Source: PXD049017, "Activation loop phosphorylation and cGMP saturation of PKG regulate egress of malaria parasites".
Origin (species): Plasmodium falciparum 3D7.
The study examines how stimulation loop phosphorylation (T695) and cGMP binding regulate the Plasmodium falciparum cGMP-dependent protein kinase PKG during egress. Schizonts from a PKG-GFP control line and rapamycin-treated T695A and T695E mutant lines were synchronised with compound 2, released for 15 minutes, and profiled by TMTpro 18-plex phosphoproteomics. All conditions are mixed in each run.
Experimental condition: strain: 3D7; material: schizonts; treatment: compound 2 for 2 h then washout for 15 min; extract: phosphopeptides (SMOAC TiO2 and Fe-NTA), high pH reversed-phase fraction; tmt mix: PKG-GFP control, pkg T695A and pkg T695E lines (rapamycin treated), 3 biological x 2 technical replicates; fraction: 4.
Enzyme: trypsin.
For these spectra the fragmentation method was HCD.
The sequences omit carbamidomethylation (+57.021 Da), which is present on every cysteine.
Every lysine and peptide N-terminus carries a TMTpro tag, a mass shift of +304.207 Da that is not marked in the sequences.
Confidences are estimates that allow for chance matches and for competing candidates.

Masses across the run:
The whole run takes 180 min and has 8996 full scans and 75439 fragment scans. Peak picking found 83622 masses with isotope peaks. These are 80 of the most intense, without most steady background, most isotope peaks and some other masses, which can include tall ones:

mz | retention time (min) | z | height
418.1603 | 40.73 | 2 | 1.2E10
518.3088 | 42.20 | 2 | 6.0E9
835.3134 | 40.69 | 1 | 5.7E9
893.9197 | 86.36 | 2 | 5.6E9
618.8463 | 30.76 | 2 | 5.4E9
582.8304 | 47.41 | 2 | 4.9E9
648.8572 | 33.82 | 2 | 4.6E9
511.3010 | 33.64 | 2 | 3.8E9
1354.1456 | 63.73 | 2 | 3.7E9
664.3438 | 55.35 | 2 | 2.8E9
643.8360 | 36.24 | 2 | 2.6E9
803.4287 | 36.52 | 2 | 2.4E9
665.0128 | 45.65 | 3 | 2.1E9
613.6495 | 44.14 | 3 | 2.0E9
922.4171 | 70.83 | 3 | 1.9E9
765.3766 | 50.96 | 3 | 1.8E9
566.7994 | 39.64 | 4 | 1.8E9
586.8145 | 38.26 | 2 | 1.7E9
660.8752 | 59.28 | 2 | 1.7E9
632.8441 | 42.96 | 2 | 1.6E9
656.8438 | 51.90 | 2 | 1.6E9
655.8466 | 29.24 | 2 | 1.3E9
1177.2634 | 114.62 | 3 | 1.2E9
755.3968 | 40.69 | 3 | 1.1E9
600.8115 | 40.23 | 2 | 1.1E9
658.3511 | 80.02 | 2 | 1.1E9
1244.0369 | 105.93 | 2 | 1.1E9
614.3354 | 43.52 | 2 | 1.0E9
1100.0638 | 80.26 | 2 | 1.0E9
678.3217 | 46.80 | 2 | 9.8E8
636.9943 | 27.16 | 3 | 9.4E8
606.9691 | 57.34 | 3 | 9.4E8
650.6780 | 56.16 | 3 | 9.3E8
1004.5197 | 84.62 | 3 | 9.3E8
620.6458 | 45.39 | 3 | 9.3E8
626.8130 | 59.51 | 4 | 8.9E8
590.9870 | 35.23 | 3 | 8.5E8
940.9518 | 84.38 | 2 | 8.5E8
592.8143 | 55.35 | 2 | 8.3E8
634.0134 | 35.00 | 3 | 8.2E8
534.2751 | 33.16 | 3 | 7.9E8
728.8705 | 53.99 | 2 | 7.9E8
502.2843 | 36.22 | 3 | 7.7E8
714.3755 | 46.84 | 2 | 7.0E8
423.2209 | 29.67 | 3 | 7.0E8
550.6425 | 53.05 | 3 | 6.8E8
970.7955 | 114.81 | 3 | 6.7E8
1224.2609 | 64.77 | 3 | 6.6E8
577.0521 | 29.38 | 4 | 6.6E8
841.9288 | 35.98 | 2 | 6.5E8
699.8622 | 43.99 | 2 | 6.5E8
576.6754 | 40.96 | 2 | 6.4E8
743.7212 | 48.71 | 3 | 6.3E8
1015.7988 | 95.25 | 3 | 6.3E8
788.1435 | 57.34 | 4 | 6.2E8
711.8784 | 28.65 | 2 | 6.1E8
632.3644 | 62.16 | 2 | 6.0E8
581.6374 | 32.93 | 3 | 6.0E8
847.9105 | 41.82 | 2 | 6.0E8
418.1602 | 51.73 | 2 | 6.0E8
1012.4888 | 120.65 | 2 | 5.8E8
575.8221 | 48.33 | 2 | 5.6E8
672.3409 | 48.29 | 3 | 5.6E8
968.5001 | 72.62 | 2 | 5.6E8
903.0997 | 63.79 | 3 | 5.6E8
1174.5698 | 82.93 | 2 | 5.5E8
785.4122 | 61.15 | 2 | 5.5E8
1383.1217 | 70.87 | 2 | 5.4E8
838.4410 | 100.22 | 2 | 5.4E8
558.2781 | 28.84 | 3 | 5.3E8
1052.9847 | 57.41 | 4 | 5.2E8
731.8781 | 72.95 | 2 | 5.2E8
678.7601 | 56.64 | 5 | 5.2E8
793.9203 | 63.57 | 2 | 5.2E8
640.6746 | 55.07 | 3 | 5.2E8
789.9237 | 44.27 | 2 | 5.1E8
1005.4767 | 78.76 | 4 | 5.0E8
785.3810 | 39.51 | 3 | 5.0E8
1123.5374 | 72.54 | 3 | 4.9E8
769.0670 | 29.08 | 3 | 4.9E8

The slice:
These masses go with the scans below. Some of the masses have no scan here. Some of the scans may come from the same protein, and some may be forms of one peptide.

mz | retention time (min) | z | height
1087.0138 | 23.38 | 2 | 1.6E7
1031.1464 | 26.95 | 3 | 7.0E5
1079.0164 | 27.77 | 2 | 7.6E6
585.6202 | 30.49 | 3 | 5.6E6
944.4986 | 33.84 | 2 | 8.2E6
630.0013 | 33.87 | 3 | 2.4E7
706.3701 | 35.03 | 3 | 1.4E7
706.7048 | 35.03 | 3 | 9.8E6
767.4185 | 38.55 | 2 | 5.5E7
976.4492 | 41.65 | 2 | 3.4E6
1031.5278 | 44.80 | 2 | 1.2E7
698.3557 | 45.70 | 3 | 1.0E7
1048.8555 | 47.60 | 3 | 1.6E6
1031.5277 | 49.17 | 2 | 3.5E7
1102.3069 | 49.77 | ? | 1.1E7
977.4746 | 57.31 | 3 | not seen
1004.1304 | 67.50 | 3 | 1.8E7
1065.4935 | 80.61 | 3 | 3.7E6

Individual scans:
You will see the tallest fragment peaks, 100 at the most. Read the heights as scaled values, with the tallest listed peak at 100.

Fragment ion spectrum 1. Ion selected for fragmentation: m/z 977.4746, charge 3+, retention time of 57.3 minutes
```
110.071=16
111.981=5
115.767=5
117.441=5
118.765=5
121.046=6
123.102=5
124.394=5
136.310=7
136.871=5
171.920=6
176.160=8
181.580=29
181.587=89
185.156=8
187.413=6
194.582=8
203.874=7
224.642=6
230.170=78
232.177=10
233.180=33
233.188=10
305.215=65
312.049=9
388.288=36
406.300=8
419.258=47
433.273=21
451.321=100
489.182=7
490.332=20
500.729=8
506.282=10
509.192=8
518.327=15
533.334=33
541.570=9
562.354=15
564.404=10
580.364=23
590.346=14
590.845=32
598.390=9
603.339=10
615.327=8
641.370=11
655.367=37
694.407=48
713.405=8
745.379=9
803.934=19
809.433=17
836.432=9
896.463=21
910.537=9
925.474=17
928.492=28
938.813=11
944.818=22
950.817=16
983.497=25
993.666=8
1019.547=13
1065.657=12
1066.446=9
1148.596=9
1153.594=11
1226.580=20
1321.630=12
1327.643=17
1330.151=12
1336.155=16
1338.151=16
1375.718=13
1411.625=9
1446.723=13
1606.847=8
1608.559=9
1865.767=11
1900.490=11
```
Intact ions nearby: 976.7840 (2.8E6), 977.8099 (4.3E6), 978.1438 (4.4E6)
Putative peptide: NVKDDELS(+79.97)DNESSDNEK
Probability correct: 0.99
Protein: Erythrocyte membrane protein 3 (PF3D7_0201900, O96124)
Peak identities:
* 305.215 = intact tag
* 419.258 = b1
* 451.321 = y1
* 490.332 = a2
* 518.327 = b2
* 533.334 = b4^2+
* 562.354 = y2-H2O
* 580.364 = y2
* 590.845 = b5^2+
* 655.367 = b6^2+
* 694.407 = y3
* 803.934 = b9-H3PO4^2+
* 809.433 = y4
* 896.463 = y5
* 925.474 = b11-H3PO4^2+
* 944.818 = p-H3PO4^3+
* 983.497 = y6
* 1065.657 = b4
* 1226.580 = y8
* 1606.847 = b9-H3PO4
* 1865.767 = y13

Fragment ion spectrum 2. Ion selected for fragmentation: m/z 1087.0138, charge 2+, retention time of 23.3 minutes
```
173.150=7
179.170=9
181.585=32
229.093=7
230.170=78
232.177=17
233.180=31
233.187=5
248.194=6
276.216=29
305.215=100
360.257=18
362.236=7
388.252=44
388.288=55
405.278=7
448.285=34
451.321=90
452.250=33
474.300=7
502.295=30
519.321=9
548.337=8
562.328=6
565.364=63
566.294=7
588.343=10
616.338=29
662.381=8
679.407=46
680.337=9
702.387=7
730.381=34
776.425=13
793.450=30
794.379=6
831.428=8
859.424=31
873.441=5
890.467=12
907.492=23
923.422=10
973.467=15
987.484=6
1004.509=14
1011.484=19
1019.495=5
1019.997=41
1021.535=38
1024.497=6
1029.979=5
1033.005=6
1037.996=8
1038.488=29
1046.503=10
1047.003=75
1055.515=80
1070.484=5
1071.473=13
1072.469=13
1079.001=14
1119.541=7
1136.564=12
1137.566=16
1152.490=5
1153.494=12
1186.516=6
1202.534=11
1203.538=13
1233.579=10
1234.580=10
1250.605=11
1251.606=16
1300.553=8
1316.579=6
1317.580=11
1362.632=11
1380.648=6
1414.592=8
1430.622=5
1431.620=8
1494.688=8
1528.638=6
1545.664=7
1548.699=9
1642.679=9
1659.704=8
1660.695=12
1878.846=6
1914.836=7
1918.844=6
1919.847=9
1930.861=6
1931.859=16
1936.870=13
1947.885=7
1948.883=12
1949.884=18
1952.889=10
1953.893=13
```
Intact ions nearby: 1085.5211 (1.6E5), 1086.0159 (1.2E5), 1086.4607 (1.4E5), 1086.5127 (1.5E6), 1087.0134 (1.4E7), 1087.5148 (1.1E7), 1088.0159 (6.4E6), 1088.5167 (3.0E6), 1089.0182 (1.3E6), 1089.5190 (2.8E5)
Putative peptide: M(+15.99)NNNENDNNNNNK
Probability correct: 0.99
Protein: MATH and LRR domain-containing protein PFE0570w (PFE0570w, Q8I3Z1)
Peak identities:
* 305.215 = intact tag
* 451.321 = y1
* 452.250 = b1
* 502.295 = b2-CH4SO
* 548.337 = y2-NH3
* 565.364 = y2
* 566.294 = b2
* 616.338 = b3-CH4SO
* 662.381 = y3-NH3
* 679.407 = y3
* 680.337 = b3
* 730.381 = b4-CH4SO
* 776.425 = y4-NH3
* 793.450 = y4
* 794.379 = b4
* 859.424 = b5-CH4SO
* 890.467 = y5-NH3
* 907.492 = y5
* 923.422 = b5
* 973.467 = b6-CH4SO
* 1004.509 = y6-NH3
* 1021.535 = y6
* 1119.541 = y7-NH3
* 1136.564 = y7
* 1137.566 = y7 isotope
* 1152.490 = b7
* 1202.534 = b8-CH4SO
* 1203.538 = b8-CH4SO isotope
* 1233.579 = y8-NH3
* 1234.580 = y8-NH3 isotope
* 1250.605 = y8
* 1251.606 = y8 isotope
* 1316.579 = b9-CH4SO
* 1362.632 = y9-NH3
* 1430.622 = b10-CH4SO
* 1431.620 = b10-CH4SO isotope

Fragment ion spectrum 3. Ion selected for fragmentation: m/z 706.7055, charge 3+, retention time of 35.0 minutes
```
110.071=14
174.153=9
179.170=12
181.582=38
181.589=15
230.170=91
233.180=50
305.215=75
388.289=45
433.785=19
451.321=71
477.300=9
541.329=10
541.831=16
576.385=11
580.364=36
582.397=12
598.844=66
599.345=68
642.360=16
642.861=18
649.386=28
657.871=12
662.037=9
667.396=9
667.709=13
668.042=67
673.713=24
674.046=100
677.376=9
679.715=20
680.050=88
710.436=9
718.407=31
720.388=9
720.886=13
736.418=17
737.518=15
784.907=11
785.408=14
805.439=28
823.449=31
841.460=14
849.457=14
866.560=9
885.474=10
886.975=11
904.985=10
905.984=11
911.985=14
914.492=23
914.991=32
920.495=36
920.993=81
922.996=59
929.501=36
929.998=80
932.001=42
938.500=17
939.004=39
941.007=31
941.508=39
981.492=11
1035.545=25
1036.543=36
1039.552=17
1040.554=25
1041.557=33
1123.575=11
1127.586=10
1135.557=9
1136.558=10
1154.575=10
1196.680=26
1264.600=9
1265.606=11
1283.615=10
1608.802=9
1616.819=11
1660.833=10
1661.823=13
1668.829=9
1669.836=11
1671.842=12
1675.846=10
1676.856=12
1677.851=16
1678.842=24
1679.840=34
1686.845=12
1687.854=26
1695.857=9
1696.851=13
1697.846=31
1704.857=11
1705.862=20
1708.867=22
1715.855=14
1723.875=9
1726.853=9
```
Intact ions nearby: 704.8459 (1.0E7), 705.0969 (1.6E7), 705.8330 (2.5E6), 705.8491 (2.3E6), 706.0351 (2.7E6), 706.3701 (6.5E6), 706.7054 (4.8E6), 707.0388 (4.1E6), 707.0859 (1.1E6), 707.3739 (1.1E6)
Putative peptide: KESQDSS(+79.97)SEK picked at isotope +1
Probability correct: 0.65
Next best: KESQDSSS(+79.97)EK picked at isotope +1 (confidence 0.30)
Localization is not certain.
Protein: Erythrocyte membrane protein 3 (PF3D7_0201900, O96124)
Peak identities, taking the likeliest candidate:
* 305.215 = intact tag
* 433.785 = b2^2+
* 451.321 = y1
* 477.300 = b3^2+
* 541.329 = b4^2+
* 541.831 = b4^2+ isotope
* 580.364 = y2
* 598.844 = b5^2+
* 599.345 = b5^2+ isotope
* 642.360 = b6^2+
* 642.861 = b6^2+ isotope
* 649.386 = y3-H2O
* 667.396 = y3
* 673.713 = p-H3PO4^3+
* 674.046 = p-H3PO4^3+ isotope
* 720.388 = b8-H3PO4^2+
* 720.886 = b8-H3PO4^2+ isotope
* 736.418 = y4-H3PO4
* 737.518 = b1
* 784.907 = b9-H3PO4^2+
* 785.408 = b9-H3PO4^2+ isotope
* 823.449 = y5-H3PO4
* 866.560 = b2
* 1196.680 = b5

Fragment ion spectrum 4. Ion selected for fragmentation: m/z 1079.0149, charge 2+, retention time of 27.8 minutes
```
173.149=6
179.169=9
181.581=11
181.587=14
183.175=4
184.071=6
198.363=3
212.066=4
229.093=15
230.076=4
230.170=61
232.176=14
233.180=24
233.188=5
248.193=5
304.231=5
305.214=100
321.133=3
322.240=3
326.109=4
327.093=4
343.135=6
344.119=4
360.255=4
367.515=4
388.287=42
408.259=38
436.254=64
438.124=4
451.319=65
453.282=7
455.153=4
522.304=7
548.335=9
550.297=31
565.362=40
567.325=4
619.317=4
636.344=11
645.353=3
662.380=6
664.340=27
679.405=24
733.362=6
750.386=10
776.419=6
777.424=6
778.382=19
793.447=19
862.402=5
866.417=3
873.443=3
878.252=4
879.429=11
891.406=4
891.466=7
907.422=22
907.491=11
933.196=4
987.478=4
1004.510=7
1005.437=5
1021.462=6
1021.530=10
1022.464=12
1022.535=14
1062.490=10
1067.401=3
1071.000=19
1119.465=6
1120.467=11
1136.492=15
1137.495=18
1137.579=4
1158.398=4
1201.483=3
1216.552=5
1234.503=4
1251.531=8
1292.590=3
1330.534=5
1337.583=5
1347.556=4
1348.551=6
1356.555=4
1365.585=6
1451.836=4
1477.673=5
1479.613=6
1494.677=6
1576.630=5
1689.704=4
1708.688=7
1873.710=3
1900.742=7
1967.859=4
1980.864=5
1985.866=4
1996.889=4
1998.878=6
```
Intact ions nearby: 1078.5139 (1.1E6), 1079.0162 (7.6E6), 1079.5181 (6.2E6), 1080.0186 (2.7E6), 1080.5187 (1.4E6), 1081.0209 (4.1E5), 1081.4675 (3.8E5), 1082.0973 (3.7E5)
Against scan 2, this peptide measures about 16.00 Da lighter. Shared peaks include that scan's y1, y2, y3, y4, y5 and y6. Shifted by that mass: that scan's b1 to 436.254, b2 to 550.297, b3 to 664.340, b4 to 778.382, b5 to 907.422.
Putative peptide: MNNNENDNNNNNK
Probability correct: 0.99
Protein: MATH and LRR domain-containing protein PFE0570w (PFE0570w, Q8I3Z1)
Peak identities:
* 229.093 = internal NN
* 230.076 = internal ND
* 305.214 = intact tag
* 343.135 = internal NNN
* 344.119 = internal NDN
* 408.259 = a1
* 436.254 = b1
* 451.319 = y1
* 522.304 = a2
* 548.335 = y2-NH3
* 550.297 = b2
* 565.362 = y2
* 636.344 = a3
* 662.380 = y3-NH3
* 664.340 = b3
* 679.405 = y3
* 750.386 = a4
* 776.419 = y4-NH3
* 778.382 = b4
* 793.447 = y4
* 879.429 = a5
* 907.422 = b5
* 907.491 = y5
* 1004.510 = y6-NH3
* 1021.462 = b6
* 1021.530 = y6
* 1119.465 = b7-NH3
* 1136.492 = b7
* 1137.495 = b7 isotope
* 1347.556 = b9-NH3
* 1348.551 = b9-NH3 isotope

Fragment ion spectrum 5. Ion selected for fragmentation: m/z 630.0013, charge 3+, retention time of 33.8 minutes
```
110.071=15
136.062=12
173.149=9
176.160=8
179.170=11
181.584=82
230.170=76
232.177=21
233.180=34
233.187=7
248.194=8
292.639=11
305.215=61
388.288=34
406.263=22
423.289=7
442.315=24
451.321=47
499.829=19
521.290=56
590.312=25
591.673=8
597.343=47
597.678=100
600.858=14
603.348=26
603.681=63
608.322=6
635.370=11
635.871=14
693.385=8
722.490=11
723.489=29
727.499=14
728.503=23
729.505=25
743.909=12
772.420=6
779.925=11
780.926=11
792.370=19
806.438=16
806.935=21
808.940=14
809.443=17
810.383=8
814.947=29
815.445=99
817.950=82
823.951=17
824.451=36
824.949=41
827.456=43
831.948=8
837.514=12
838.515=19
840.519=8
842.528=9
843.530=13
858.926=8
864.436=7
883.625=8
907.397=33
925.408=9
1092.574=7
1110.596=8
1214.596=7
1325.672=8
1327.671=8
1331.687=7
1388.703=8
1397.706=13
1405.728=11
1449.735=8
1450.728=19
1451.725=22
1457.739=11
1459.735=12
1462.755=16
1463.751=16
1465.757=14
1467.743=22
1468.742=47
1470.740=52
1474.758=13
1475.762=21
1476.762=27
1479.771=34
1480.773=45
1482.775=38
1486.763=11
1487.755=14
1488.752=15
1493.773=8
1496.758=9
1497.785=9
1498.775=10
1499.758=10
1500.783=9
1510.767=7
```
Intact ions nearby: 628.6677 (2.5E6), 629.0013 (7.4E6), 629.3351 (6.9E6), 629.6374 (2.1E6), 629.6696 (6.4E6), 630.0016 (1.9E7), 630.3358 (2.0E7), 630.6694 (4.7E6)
Putative peptide: TDS(+79.97)SDDKK
Probability correct: 0.45
Next best: TDSS(+79.97)DDKK (confidence 0.40)
Localization is not certain.
Protein: MATH and LRR domain-containing protein PFE0570w (PFE0570w, Q8I3Z1)
Peak identities, taking the likeliest candidate:
* 305.215 = intact tag
* 406.263 = b1
* 442.315 = y2^2+
* 451.321 = y1
* 499.829 = y3^2+
* 521.290 = b2
* 590.312 = b3-H3PO4
* 597.343 = p-H3PO4^3+
* 597.678 = p-H3PO4^3+ isotope
* 600.858 = y5^2+
* 635.370 = y6-H3PO4^2+
* 635.871 = y6-H3PO4^2+ isotope
* 792.370 = b5-H3PO4
* 883.625 = y2
* 907.397 = b6-H3PO4

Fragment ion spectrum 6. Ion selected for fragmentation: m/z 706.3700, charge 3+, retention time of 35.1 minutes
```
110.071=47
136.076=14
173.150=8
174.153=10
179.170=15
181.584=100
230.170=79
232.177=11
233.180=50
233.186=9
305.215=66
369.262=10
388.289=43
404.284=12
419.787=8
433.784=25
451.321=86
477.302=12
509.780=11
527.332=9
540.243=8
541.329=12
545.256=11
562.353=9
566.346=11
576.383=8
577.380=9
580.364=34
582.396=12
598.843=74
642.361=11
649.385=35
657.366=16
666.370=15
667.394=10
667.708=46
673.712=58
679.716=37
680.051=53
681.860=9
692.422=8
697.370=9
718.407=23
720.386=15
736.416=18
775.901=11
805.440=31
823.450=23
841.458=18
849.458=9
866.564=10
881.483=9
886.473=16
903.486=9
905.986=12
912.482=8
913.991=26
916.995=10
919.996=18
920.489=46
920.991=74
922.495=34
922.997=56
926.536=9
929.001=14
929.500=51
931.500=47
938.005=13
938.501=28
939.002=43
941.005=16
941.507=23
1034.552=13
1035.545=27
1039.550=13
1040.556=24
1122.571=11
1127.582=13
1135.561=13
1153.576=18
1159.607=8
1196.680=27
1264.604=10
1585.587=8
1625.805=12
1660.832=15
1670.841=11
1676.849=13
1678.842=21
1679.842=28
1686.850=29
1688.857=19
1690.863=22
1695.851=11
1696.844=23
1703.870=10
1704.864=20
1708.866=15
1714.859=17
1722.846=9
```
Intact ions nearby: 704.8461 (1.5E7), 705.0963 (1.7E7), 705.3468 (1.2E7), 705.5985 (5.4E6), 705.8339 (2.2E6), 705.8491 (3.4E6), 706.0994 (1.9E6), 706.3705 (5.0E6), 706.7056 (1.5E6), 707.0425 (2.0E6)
Putative peptide: KESQDSS(+79.97)SEK
Probability correct: 0.55
Next best: KESQDSSS(+79.97)EK (confidence 0.40)
Localization is not certain.
Protein: Erythrocyte membrane protein 3 (PF3D7_0201900, O96124)
Peak identities, taking the likeliest candidate:
* 305.215 = intact tag
* 369.262 = b1^2+
* 433.784 = b2^2+
* 451.321 = y1
* 477.302 = b3^2+
* 541.329 = b4^2+
* 562.353 = y2-H2O
* 580.364 = y2
* 598.843 = b5^2+
* 642.361 = b6^2+
* 649.385 = y3-H2O
* 667.394 = y3
* 673.712 = p-H3PO4^3+
* 720.386 = b8-H3PO4^2+
* 736.416 = y4-H3PO4
* 823.450 = y5-H3PO4
* 866.564 = b2
* 1153.576 = y8-H3PO4
* 1196.680 = b5

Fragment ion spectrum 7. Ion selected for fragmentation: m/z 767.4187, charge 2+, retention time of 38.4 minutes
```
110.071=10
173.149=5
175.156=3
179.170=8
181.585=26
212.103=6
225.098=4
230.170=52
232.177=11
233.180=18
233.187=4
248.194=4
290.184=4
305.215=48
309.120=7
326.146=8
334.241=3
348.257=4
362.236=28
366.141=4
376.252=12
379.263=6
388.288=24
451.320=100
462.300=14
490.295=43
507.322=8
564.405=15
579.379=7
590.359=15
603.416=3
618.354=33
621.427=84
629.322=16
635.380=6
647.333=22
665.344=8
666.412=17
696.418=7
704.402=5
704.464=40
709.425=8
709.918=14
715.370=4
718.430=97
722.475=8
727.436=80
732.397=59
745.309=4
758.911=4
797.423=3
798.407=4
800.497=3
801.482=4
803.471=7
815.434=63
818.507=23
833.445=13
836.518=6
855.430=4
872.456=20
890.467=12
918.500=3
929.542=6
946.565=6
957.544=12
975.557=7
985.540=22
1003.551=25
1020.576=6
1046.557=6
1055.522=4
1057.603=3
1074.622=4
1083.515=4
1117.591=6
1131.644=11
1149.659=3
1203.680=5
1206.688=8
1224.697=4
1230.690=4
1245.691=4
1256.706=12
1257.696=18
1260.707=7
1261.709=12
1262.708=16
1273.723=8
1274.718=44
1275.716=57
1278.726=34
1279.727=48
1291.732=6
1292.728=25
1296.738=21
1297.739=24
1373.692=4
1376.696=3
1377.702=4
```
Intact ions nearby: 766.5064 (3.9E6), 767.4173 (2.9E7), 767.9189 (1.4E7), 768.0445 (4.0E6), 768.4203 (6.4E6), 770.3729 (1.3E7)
Putative peptide: GQQNT(+79.97)GLK
Probability correct: 0.99
Protein: Erythrocyte membrane protein 3 (PF3D7_0201900, O96124)
Peak identities:
* 305.215 = intact tag
* 334.241 = a1
* 362.236 = b1
* 451.320 = y1
* 462.300 = a2
* 490.295 = b2
* 564.405 = y2
* 590.359 = a3
* 603.416 = y3-H2O
* 618.354 = b3
* 621.427 = y3
* 704.402 = a4
* 704.464 = y4-H3PO4
* 715.370 = b4-NH3
* 718.430 = p-H3PO4^2+
* 732.397 = b4
* 758.911 = p-NH3^2+
* 815.434 = b5-H3PO4
* 818.507 = y5-H3PO4
* 872.456 = b6-H3PO4
* 946.565 = y6-H3PO4
* 985.540 = b7-H3PO4
* 1055.522 = a7
* 1074.622 = y7-H3PO4
* 1083.515 = b7

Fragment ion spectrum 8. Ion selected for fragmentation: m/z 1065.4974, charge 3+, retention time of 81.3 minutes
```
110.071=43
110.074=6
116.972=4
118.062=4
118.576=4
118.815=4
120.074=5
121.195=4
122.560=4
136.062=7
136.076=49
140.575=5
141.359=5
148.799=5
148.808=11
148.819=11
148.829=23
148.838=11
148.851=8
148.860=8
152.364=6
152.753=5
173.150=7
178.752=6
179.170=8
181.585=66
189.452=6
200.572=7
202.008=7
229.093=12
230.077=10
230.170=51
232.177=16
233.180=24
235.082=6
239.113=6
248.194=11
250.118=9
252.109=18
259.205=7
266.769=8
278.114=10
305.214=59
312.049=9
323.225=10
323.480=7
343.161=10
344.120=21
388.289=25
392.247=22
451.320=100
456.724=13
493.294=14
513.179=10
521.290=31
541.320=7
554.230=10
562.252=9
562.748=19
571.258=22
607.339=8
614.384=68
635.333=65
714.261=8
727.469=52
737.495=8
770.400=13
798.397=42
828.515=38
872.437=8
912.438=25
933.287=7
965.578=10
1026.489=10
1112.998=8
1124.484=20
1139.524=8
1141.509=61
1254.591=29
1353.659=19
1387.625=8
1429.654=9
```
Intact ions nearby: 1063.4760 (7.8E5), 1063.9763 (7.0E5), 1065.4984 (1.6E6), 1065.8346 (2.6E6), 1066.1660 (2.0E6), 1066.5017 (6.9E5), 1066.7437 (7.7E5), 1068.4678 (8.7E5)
Putative peptide: SENYNNDIVSTEYS(+79.97)DNHTLYK
Probability correct: 0.50
Next best: SENYNNDIVST(+79.97)EYSDNHTLYK (confidence 0.20); SENYNNDIVS(+79.97)TEYSDNHTLYK (confidence 0.20); SENYNNDIVSTEY(+79.97)SDNHTLYK (confidence 0.05)
Localization is not certain.
Protein: MATH and LRR domain-containing protein PFE0570w (PFE0570w, Q8I3Z1)
Peak identities, taking the likeliest candidate:
* 110.071 = H immonium
* 136.076 = Y immonium
* 229.093 = internal NN
* 230.077 = internal ND
* 239.113 = internal HT
* 250.118 = internal NY-CO
* 252.109 = internal NH
* 278.114 = internal NY
* 305.214 = intact tag
* 343.161 = internal NDI
* 344.120 = internal NND
* 392.247 = b1
* 451.320 = y1
* 493.294 = a2
* 521.290 = b2
* 607.339 = a3
* 614.384 = y2
* 635.333 = b3
* 727.469 = y3
* 770.400 = a4
* 798.397 = b4
* 828.515 = y4
* 872.437 = y12-H3PO4^2+
* 912.438 = b5
* 965.578 = y5
* 1026.489 = b6
* 1124.484 = b7-NH3
* 1141.509 = b7
* 1254.591 = b8
* 1353.659 = b9

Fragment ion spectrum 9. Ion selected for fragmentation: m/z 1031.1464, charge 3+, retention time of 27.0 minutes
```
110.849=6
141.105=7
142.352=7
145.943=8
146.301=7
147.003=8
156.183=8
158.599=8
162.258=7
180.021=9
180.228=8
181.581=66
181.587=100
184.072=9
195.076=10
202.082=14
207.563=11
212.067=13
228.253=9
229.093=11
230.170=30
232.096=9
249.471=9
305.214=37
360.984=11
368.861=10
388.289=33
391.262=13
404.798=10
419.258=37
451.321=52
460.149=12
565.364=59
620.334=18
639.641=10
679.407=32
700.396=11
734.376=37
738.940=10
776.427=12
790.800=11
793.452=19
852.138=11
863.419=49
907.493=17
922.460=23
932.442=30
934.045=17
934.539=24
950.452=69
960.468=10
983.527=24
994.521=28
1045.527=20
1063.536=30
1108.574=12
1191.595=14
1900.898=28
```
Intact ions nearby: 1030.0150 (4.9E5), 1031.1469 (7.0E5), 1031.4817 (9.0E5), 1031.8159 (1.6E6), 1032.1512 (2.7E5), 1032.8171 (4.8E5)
Putative peptide: NSNNESIQM(+15.99)DNTNNSNSNNNNK
Probability correct: 0.99
Protein: MATH and LRR domain-containing protein PFE0570w (PFE0570w, Q8I3Z1)
Peak identities:
* 184.072 = internal SN-H2O
* 202.082 = internal SN
* 229.093 = internal NN
* 305.214 = intact tag
* 391.262 = a1
* 419.258 = b1
* 451.321 = y1
* 565.364 = y2
* 620.334 = b3
* 679.407 = y3
* 734.376 = b4
* 776.427 = y4-NH3
* 793.452 = y4
* 863.419 = b5
* 907.493 = y5
* 922.460 = a6
* 932.442 = b6-H2O
* 950.452 = b6
* 994.521 = y6
* 1045.527 = b7-H2O
* 1063.536 = b7
* 1108.574 = y7
* 1191.595 = b8

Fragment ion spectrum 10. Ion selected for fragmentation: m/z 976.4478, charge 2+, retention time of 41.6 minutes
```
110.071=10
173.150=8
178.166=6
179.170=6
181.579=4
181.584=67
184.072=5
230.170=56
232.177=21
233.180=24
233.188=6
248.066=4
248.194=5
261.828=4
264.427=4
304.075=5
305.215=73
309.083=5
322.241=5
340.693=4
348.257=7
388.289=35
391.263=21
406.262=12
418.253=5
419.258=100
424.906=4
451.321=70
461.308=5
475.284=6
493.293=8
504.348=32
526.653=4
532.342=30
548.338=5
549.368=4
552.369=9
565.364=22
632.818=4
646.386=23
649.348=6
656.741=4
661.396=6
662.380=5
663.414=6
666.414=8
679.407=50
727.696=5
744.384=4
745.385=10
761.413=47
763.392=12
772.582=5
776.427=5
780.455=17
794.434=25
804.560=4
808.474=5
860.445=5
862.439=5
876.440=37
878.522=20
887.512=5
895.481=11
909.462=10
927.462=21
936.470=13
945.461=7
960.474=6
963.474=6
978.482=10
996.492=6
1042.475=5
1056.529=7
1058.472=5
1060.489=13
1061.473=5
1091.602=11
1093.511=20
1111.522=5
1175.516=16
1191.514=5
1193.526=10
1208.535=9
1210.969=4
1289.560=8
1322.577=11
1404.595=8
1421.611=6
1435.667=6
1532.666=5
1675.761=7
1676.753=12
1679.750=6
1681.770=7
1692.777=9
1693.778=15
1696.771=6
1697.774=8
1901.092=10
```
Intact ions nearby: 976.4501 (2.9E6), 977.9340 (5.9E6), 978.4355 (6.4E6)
Putative peptide: NINDDS(+79.97)DDNNK
Probability correct: 0.99
Protein: MATH and LRR domain-containing protein PFE0570w (PFE0570w, Q8I3Z1)
Peak identities:
* 305.215 = intact tag
* 391.263 = a1
* 419.258 = b1
* 451.321 = y1
* 504.348 = a2
* 532.342 = b2
* 548.338 = y2-NH3
* 565.364 = y2
* 646.386 = b3
* 661.396 = y3-H2O
* 662.380 = y3-NH3
* 679.407 = y3
* 744.384 = b4-NH3
* 761.413 = b4
* 776.427 = y4-H2O
* 794.434 = y4
* 876.440 = b5
* 909.462 = y5
* 927.462 = p-H3PO4^2+
* 945.461 = b6-H3PO4
* 978.482 = y6-H3PO4
* 1060.489 = b7-H3PO4
* 1093.511 = y7-H3PO4
* 1175.516 = b8-H3PO4
* 1208.535 = y8-H3PO4
* 1289.560 = b9-H3PO4
* 1322.577 = y9-H3PO4
* 1435.667 = y10-H3PO4

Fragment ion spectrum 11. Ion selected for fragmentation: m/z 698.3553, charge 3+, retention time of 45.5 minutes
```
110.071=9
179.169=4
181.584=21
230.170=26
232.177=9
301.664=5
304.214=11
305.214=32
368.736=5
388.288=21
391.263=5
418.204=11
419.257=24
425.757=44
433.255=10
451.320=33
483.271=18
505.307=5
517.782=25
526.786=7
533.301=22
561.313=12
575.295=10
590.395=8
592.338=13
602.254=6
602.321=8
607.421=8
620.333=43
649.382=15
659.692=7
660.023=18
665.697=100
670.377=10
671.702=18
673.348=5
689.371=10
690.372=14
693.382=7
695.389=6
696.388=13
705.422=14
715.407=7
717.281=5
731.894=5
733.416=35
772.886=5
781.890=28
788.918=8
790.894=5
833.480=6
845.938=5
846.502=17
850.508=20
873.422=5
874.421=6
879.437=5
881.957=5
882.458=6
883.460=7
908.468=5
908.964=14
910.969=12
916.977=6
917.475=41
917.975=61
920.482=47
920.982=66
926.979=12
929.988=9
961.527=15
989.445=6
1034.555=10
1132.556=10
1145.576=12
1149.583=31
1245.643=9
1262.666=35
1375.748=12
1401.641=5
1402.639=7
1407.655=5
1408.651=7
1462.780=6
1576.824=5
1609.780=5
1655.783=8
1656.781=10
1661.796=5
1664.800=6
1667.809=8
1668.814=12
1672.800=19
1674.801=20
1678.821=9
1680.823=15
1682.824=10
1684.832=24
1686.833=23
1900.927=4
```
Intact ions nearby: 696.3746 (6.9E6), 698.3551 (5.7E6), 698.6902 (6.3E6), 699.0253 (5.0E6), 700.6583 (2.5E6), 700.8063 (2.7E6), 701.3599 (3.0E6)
Putative peptide: NNSIIDS(+79.97)DNERK
Probability correct: 0.99
Protein: MATH and LRR domain-containing protein PFE0570w (PFE0570w, Q8I3Z1)
Peak identities:
* 304.214 = y2^2+
* 305.214 = intact tag
* 368.736 = y3^2+
* 391.263 = a1
* 419.257 = b1
* 425.757 = y4^2+
* 451.320 = y1
* 483.271 = y5^2+
* 505.307 = a2
* 517.782 = y6-H3PO4^2+
* 533.301 = b2
* 575.295 = y7-H3PO4^2+
* 590.395 = y2-NH3
* 592.338 = a3
* 602.321 = b3-H2O
* 607.421 = y2
* 620.333 = b3
* 665.697 = p-H3PO4^3+
* 705.422 = a4
* 715.407 = b4-H2O
* 731.894 = y10-H3PO4^2+
* 733.416 = b4
* 772.886 = b11-H3PO4^2+
* 788.918 = y11-H3PO4^2+
* 833.480 = y4-NH3
* 846.502 = b5
* 850.508 = y4
* 961.527 = b6
* 1034.555 = y6-H3PO4
* 1145.576 = b8-H3PO4
* 1149.583 = y7-H3PO4
* 1262.666 = y8-H3PO4
* 1375.748 = y9-H3PO4
* 1462.780 = y10-H3PO4
* 1576.824 = y11-H3PO4
* 1656.781 = y11-H2O
* 1674.801 = y11

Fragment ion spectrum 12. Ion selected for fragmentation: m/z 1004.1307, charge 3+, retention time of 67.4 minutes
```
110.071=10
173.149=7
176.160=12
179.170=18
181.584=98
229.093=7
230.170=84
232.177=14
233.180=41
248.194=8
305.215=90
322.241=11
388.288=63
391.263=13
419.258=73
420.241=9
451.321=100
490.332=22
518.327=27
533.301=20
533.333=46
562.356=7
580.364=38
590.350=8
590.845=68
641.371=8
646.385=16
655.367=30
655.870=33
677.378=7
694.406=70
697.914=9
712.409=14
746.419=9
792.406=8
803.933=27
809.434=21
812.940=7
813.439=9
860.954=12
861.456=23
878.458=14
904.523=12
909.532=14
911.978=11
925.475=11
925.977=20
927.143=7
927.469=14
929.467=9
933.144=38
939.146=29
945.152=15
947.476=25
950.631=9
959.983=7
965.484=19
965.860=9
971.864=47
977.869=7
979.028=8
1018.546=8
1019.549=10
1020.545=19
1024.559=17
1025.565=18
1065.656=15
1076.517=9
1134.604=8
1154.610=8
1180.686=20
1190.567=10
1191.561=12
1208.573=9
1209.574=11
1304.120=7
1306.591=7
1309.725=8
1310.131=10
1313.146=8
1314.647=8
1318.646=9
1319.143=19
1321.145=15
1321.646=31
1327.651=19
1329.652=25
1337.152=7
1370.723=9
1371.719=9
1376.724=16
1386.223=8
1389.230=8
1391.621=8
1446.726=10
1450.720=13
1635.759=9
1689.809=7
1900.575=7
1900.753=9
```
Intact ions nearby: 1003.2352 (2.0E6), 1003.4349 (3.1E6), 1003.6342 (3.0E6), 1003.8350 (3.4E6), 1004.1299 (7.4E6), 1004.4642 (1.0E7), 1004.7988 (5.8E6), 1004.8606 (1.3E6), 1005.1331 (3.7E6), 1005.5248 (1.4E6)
Relative to scan 1, the neutral mass is about 79.97 Da heavier. The peaks in common include scan 1's b4, b4^2+, b5^2+, b6^2+, y1, y2, y3 and y4.
Putative peptide: NVKDDELS(+79.97)DNESS(+79.97)DNEK
Probability correct: 0.80
Next best: NVKDDELS(+79.97)DNES(+79.97)SDNEK (confidence 0.20)
Localization is not certain.
Protein: Erythrocyte membrane protein 3 (PF3D7_0201900, O96124)
Peak identities, taking the likeliest candidate:
* 305.215 = intact tag
* 391.263 = a1
* 419.258 = b1
* 451.321 = y1
* 490.332 = a2
* 518.327 = b2
* 533.333 = b4^2+
* 562.356 = y2-H2O
* 580.364 = y2
* 590.845 = b5^2+
* 655.367 = b6^2+
* 655.870 = b6^2+ isotope
* 677.378 = y3-NH3
* 694.406 = y3
* 746.419 = b8-H3PO4^2+
* 792.406 = y4-NH3
* 803.933 = b9-H3PO4^2+
* 809.434 = y4
* 860.954 = b10-H3PO4^2+
* 861.456 = b10-H3PO4^2+ isotope
* 878.458 = y5-H3PO4
* 925.475 = b11-H3PO4^2+
* 925.977 = b11-H3PO4^2+ isotope
* 950.631 = b3
* 965.484 = y6-H3PO4
* 1065.656 = b4
* 1180.686 = b5
* 1208.573 = y8-H3PO4
* 1209.574 = y8-H3PO4 isotope
* 1309.725 = b6

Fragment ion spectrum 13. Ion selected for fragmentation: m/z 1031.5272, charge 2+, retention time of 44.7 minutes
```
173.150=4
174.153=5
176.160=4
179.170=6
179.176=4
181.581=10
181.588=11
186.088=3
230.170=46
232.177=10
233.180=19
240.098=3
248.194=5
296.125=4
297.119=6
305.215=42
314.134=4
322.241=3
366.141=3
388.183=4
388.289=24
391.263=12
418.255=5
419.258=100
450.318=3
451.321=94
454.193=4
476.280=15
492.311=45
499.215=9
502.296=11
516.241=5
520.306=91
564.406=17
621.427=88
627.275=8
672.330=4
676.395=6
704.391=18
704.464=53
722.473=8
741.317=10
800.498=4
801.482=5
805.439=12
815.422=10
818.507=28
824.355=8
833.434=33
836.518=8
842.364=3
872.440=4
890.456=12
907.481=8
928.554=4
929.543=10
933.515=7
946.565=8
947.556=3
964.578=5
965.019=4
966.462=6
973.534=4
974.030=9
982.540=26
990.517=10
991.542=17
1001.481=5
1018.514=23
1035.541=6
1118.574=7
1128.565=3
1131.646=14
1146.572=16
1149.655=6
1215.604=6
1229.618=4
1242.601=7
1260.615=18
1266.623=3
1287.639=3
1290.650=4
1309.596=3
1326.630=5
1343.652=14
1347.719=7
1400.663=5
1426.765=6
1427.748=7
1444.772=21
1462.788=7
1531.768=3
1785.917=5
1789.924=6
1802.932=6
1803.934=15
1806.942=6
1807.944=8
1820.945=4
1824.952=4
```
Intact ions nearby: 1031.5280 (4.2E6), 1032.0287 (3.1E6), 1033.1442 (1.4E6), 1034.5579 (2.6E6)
Relative to scan 7, the neutral mass is about 528.22 Da heavier. The peaks in common include that scan's y1, y2 and y3. Shifted by that mass: that scan's b1 to 890.456 (b6 here), b2 to 1018.514 (b7 here), b3 to 1146.572 (b8 here), b4 to 1260.615 (b9 here).
Putative peptide: NTPSEGQQNT(+79.97)GLK
Probability correct: 0.99
Protein: Erythrocyte membrane protein 3 (PF3D7_0201900, O96124)
Peak identities:
* 186.088 = internal GQ
* 296.125 = internal PSE-H2O
* 305.215 = intact tag
* 314.134 = internal PSE
* 391.263 = a1
* 419.258 = b1
* 451.321 = y1
* 492.311 = a2
* 499.215 = internal PSEGQ
* 502.296 = b2-H2O
* 520.306 = b2
* 564.406 = y2
* 621.427 = y3
* 627.275 = internal PSEGQQ
* 676.395 = a4
* 704.391 = b4
* 704.464 = y4-H3PO4
* 805.439 = a5
* 815.422 = b5-H2O
* 818.507 = y5-H3PO4
* 833.434 = b5
* 872.440 = b6-H2O
* 890.456 = b6
* 946.565 = y6-H3PO4
* 982.540 = p-H3PO4^2+
* 990.517 = a7
* 1001.481 = b7-NH3
* 1018.514 = b7
* 1118.574 = a8
* 1128.565 = b8-H2O
* 1131.646 = y8-H3PO4
* 1146.572 = b8
* 1229.618 = y8
* 1242.601 = b9-H2O
* 1260.615 = b9
* 1343.652 = b10-H3PO4
* 1347.719 = y10-H3PO4
* 1400.663 = b11-H3PO4
* 1444.772 = y11-H3PO4

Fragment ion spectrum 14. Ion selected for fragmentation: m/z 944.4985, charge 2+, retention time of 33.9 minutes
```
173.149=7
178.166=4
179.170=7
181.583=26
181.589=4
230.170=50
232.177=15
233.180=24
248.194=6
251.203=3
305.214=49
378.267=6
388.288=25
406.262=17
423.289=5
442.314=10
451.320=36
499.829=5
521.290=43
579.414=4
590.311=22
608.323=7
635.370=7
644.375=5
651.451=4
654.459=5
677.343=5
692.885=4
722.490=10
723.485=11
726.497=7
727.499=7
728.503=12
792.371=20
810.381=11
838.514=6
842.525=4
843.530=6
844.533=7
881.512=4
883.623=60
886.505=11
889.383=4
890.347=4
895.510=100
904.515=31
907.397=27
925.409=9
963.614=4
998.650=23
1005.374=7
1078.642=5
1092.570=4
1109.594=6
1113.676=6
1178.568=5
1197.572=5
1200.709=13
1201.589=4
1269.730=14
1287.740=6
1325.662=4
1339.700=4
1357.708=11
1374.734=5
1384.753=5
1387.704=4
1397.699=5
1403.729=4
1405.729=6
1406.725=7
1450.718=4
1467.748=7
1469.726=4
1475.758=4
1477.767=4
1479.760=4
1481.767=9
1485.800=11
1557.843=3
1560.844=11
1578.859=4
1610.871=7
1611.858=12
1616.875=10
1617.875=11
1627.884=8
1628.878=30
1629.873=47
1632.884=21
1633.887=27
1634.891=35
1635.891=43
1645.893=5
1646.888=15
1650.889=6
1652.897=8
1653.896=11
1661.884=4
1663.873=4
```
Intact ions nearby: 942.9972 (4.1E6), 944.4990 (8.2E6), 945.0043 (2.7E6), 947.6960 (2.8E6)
Putative peptide: TDS(+79.97)SDDKK
Probability correct: 0.65
Next best: TDSS(+79.97)DDKK (confidence 0.30)
Localization is not certain.
Protein: MATH and LRR domain-containing protein PFE0570w (PFE0570w, Q8I3Z1)
Peak identities, taking the likeliest candidate:
* 305.214 = intact tag
* 378.267 = a1
* 406.262 = b1
* 451.320 = y1
* 521.290 = b2
* 590.311 = b3-H3PO4
* 635.370 = y6-H3PO4^2+
* 677.343 = b4-H3PO4
* 692.885 = y7-H3PO4^2+
* 792.371 = b5-H3PO4
* 883.623 = y2
* 890.347 = b5
* 895.510 = p-H3PO4^2+
* 907.397 = b6-H3PO4
* 998.650 = y3
* 1005.374 = b6
* 1113.676 = y4
* 1200.709 = y5
* 1269.730 = y6-H3PO4
* 1339.700 = b7-H3PO4
* 1384.753 = y7-H3PO4

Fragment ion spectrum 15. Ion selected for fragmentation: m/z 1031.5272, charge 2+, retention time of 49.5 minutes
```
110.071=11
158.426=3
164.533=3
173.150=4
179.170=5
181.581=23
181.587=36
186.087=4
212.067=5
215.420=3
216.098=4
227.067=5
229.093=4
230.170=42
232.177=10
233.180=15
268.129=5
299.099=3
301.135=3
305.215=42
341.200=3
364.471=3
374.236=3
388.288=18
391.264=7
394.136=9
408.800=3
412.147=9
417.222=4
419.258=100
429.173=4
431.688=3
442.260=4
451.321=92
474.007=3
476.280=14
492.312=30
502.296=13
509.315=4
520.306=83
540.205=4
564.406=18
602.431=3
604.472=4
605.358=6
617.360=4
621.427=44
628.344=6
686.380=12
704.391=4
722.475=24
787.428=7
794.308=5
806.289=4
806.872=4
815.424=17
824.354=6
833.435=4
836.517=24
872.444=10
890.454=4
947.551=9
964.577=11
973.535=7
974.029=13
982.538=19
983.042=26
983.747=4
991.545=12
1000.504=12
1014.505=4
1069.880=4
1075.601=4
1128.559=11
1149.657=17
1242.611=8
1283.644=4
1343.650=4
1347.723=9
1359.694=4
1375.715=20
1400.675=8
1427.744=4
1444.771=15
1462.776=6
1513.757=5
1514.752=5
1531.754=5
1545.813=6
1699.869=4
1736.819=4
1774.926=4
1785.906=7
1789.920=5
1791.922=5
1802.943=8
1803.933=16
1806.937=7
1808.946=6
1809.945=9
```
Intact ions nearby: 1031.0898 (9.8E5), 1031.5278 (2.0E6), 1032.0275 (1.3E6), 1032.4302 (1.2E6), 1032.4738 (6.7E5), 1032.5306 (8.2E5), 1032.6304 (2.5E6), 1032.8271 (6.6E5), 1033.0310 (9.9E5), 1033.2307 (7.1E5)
The same precursor as scan 13, but 5 min later. A modification may sit on another residue here, which would move the fragments between the two sites. Recurring here: scan 13's b1, b2, y1, y2 and y3.
Putative peptide: NTPS(+79.97)EGQQNTGLK
Probability correct: 0.99
Protein: Erythrocyte membrane protein 3 (PF3D7_0201900, O96124)
Peak identities:
* 186.087 = internal GQ
* 216.098 = internal NT
* 305.215 = intact tag
* 391.264 = a1
* 419.258 = b1
* 451.321 = y1
* 492.312 = a2
* 502.296 = b2-H2O
* 520.306 = b2
* 564.406 = y2
* 617.360 = b3
* 621.427 = y3
* 686.380 = b4-H3PO4
* 722.475 = y4
* 815.424 = b5-H3PO4
* 836.517 = y5
* 872.444 = b6-H3PO4
* 947.551 = y6-NH3
* 964.577 = y6
* 982.538 = p-H3PO4^2+
* 983.042 = p-H3PO4^2+ isotope
* 1000.504 = b7-H3PO4
* 1075.601 = y7-NH3
* 1128.559 = b8-H3PO4
* 1149.657 = y8
* 1242.611 = b9-H3PO4
* 1343.650 = b10-H3PO4
* 1347.723 = y10-H3PO4
* 1400.675 = b11-H3PO4
* 1444.771 = y11-H3PO4
* 1513.757 = b12-H3PO4
* 1514.752 = b12-H3PO4 isotope
* 1545.813 = y12-H3PO4

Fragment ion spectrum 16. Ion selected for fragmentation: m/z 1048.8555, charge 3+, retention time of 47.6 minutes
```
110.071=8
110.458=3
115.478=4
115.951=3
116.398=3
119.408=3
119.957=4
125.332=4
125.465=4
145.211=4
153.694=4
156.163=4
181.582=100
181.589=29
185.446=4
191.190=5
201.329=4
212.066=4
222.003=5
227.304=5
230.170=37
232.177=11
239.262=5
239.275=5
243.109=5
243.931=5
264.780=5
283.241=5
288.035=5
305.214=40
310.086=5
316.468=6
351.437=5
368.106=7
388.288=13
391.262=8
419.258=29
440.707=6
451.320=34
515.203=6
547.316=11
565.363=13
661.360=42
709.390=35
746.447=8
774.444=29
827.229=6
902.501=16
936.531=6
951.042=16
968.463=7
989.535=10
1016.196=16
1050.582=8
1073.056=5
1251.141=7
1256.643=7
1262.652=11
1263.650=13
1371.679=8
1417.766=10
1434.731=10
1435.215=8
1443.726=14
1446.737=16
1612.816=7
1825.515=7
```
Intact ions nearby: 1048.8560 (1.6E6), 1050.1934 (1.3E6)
Putative peptide: NQNIQSNEQSVT(+79.97)PNRNIEENK
Probability correct: 0.65
Next best: NQNIQSNEQS(+79.97)VTPNRNIEENK (confidence 0.30)
Localization is not certain.
Protein: MATH and LRR domain-containing protein PFE0570w (PFE0570w, Q8I3Z1)
Peak identities, taking the likeliest candidate:
* 305.214 = intact tag
* 391.262 = a1
* 419.258 = b1
* 451.320 = y1
* 547.316 = b2
* 565.363 = y2
* 661.360 = b3
* 709.390 = y9^2+
* 746.447 = a4
* 774.444 = b4
* 902.501 = b5
* 936.531 = y5
* 989.535 = b6
* 1016.196 = p-H3PO4^3+
* 1050.582 = y6
* 1073.056 = y16-H3PO4^2+
* 1417.766 = y9

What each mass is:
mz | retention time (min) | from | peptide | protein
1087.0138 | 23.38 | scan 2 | M(+15.99)NNNENDNNNNNK | PFE0570w
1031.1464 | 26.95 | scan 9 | NSNNESIQM(+15.99)DNTNNSNSNNNNK | PFE0570w
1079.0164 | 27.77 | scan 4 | MNNNENDNNNNNK | PFE0570w
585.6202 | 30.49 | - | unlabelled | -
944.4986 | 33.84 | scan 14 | TDS(+79.97)SDDKK (site uncertain) | PFE0570w
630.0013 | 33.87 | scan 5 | TDS(+79.97)SDDKK (site uncertain) | PFE0570w
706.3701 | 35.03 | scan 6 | KESQDSS(+79.97)SEK (site uncertain) | Erythrocyte membrane protein 3 (O96124)
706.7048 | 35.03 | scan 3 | KESQDSS(+79.97)SEK picked at isotope +1 (site uncertain) | Erythrocyte membrane protein 3 (O96124)
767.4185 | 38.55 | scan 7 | GQQNT(+79.97)GLK | Erythrocyte membrane protein 3 (O96124)
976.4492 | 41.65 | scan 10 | NINDDS(+79.97)DDNNK | PFE0570w
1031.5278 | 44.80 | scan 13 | NTPSEGQQNT(+79.97)GLK | Erythrocyte membrane protein 3 (O96124)
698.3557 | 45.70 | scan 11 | NNSIIDS(+79.97)DNERK | PFE0570w
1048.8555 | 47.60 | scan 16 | NQNIQSNEQSVT(+79.97)PNRNIEENK (site uncertain) | PFE0570w
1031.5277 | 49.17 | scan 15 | NTPS(+79.97)EGQQNTGLK | Erythrocyte membrane protein 3 (O96124)
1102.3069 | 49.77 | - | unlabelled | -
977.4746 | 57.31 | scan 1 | NVKDDELS(+79.97)DNESSDNEK | Erythrocyte membrane protein 3 (O96124)
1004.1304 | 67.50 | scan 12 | NVKDDELS(+79.97)DNESS(+79.97)DNEK (site uncertain) | Erythrocyte membrane protein 3 (O96124)
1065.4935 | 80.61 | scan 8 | SENYNNDIVSTEYS(+79.97)DNHTLYK (site uncertain) | PFE0570w

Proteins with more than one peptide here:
- Scans 1, 3, 6, 7, 12, 13 and 15: 4 peptides of Erythrocyte membrane protein 3 (PF3D7_0201900, O96124). These scans cover residues 135-144, 1336-1343, 1357-1369 and 2415-2431 of its 2441 residues.
- Scans 2, 4, 5, 8, 9, 10, 11, 14 and 16: 7 peptides of MATH and LRR domain-containing protein PFE0570w (PFE0570w, Q8I3Z1). These scans cover residues 116-136, 3070-3081, 3860-3881, 3927-3947, 4049-4056, 5993-6003 and 6105-6117 of its 10061 residues.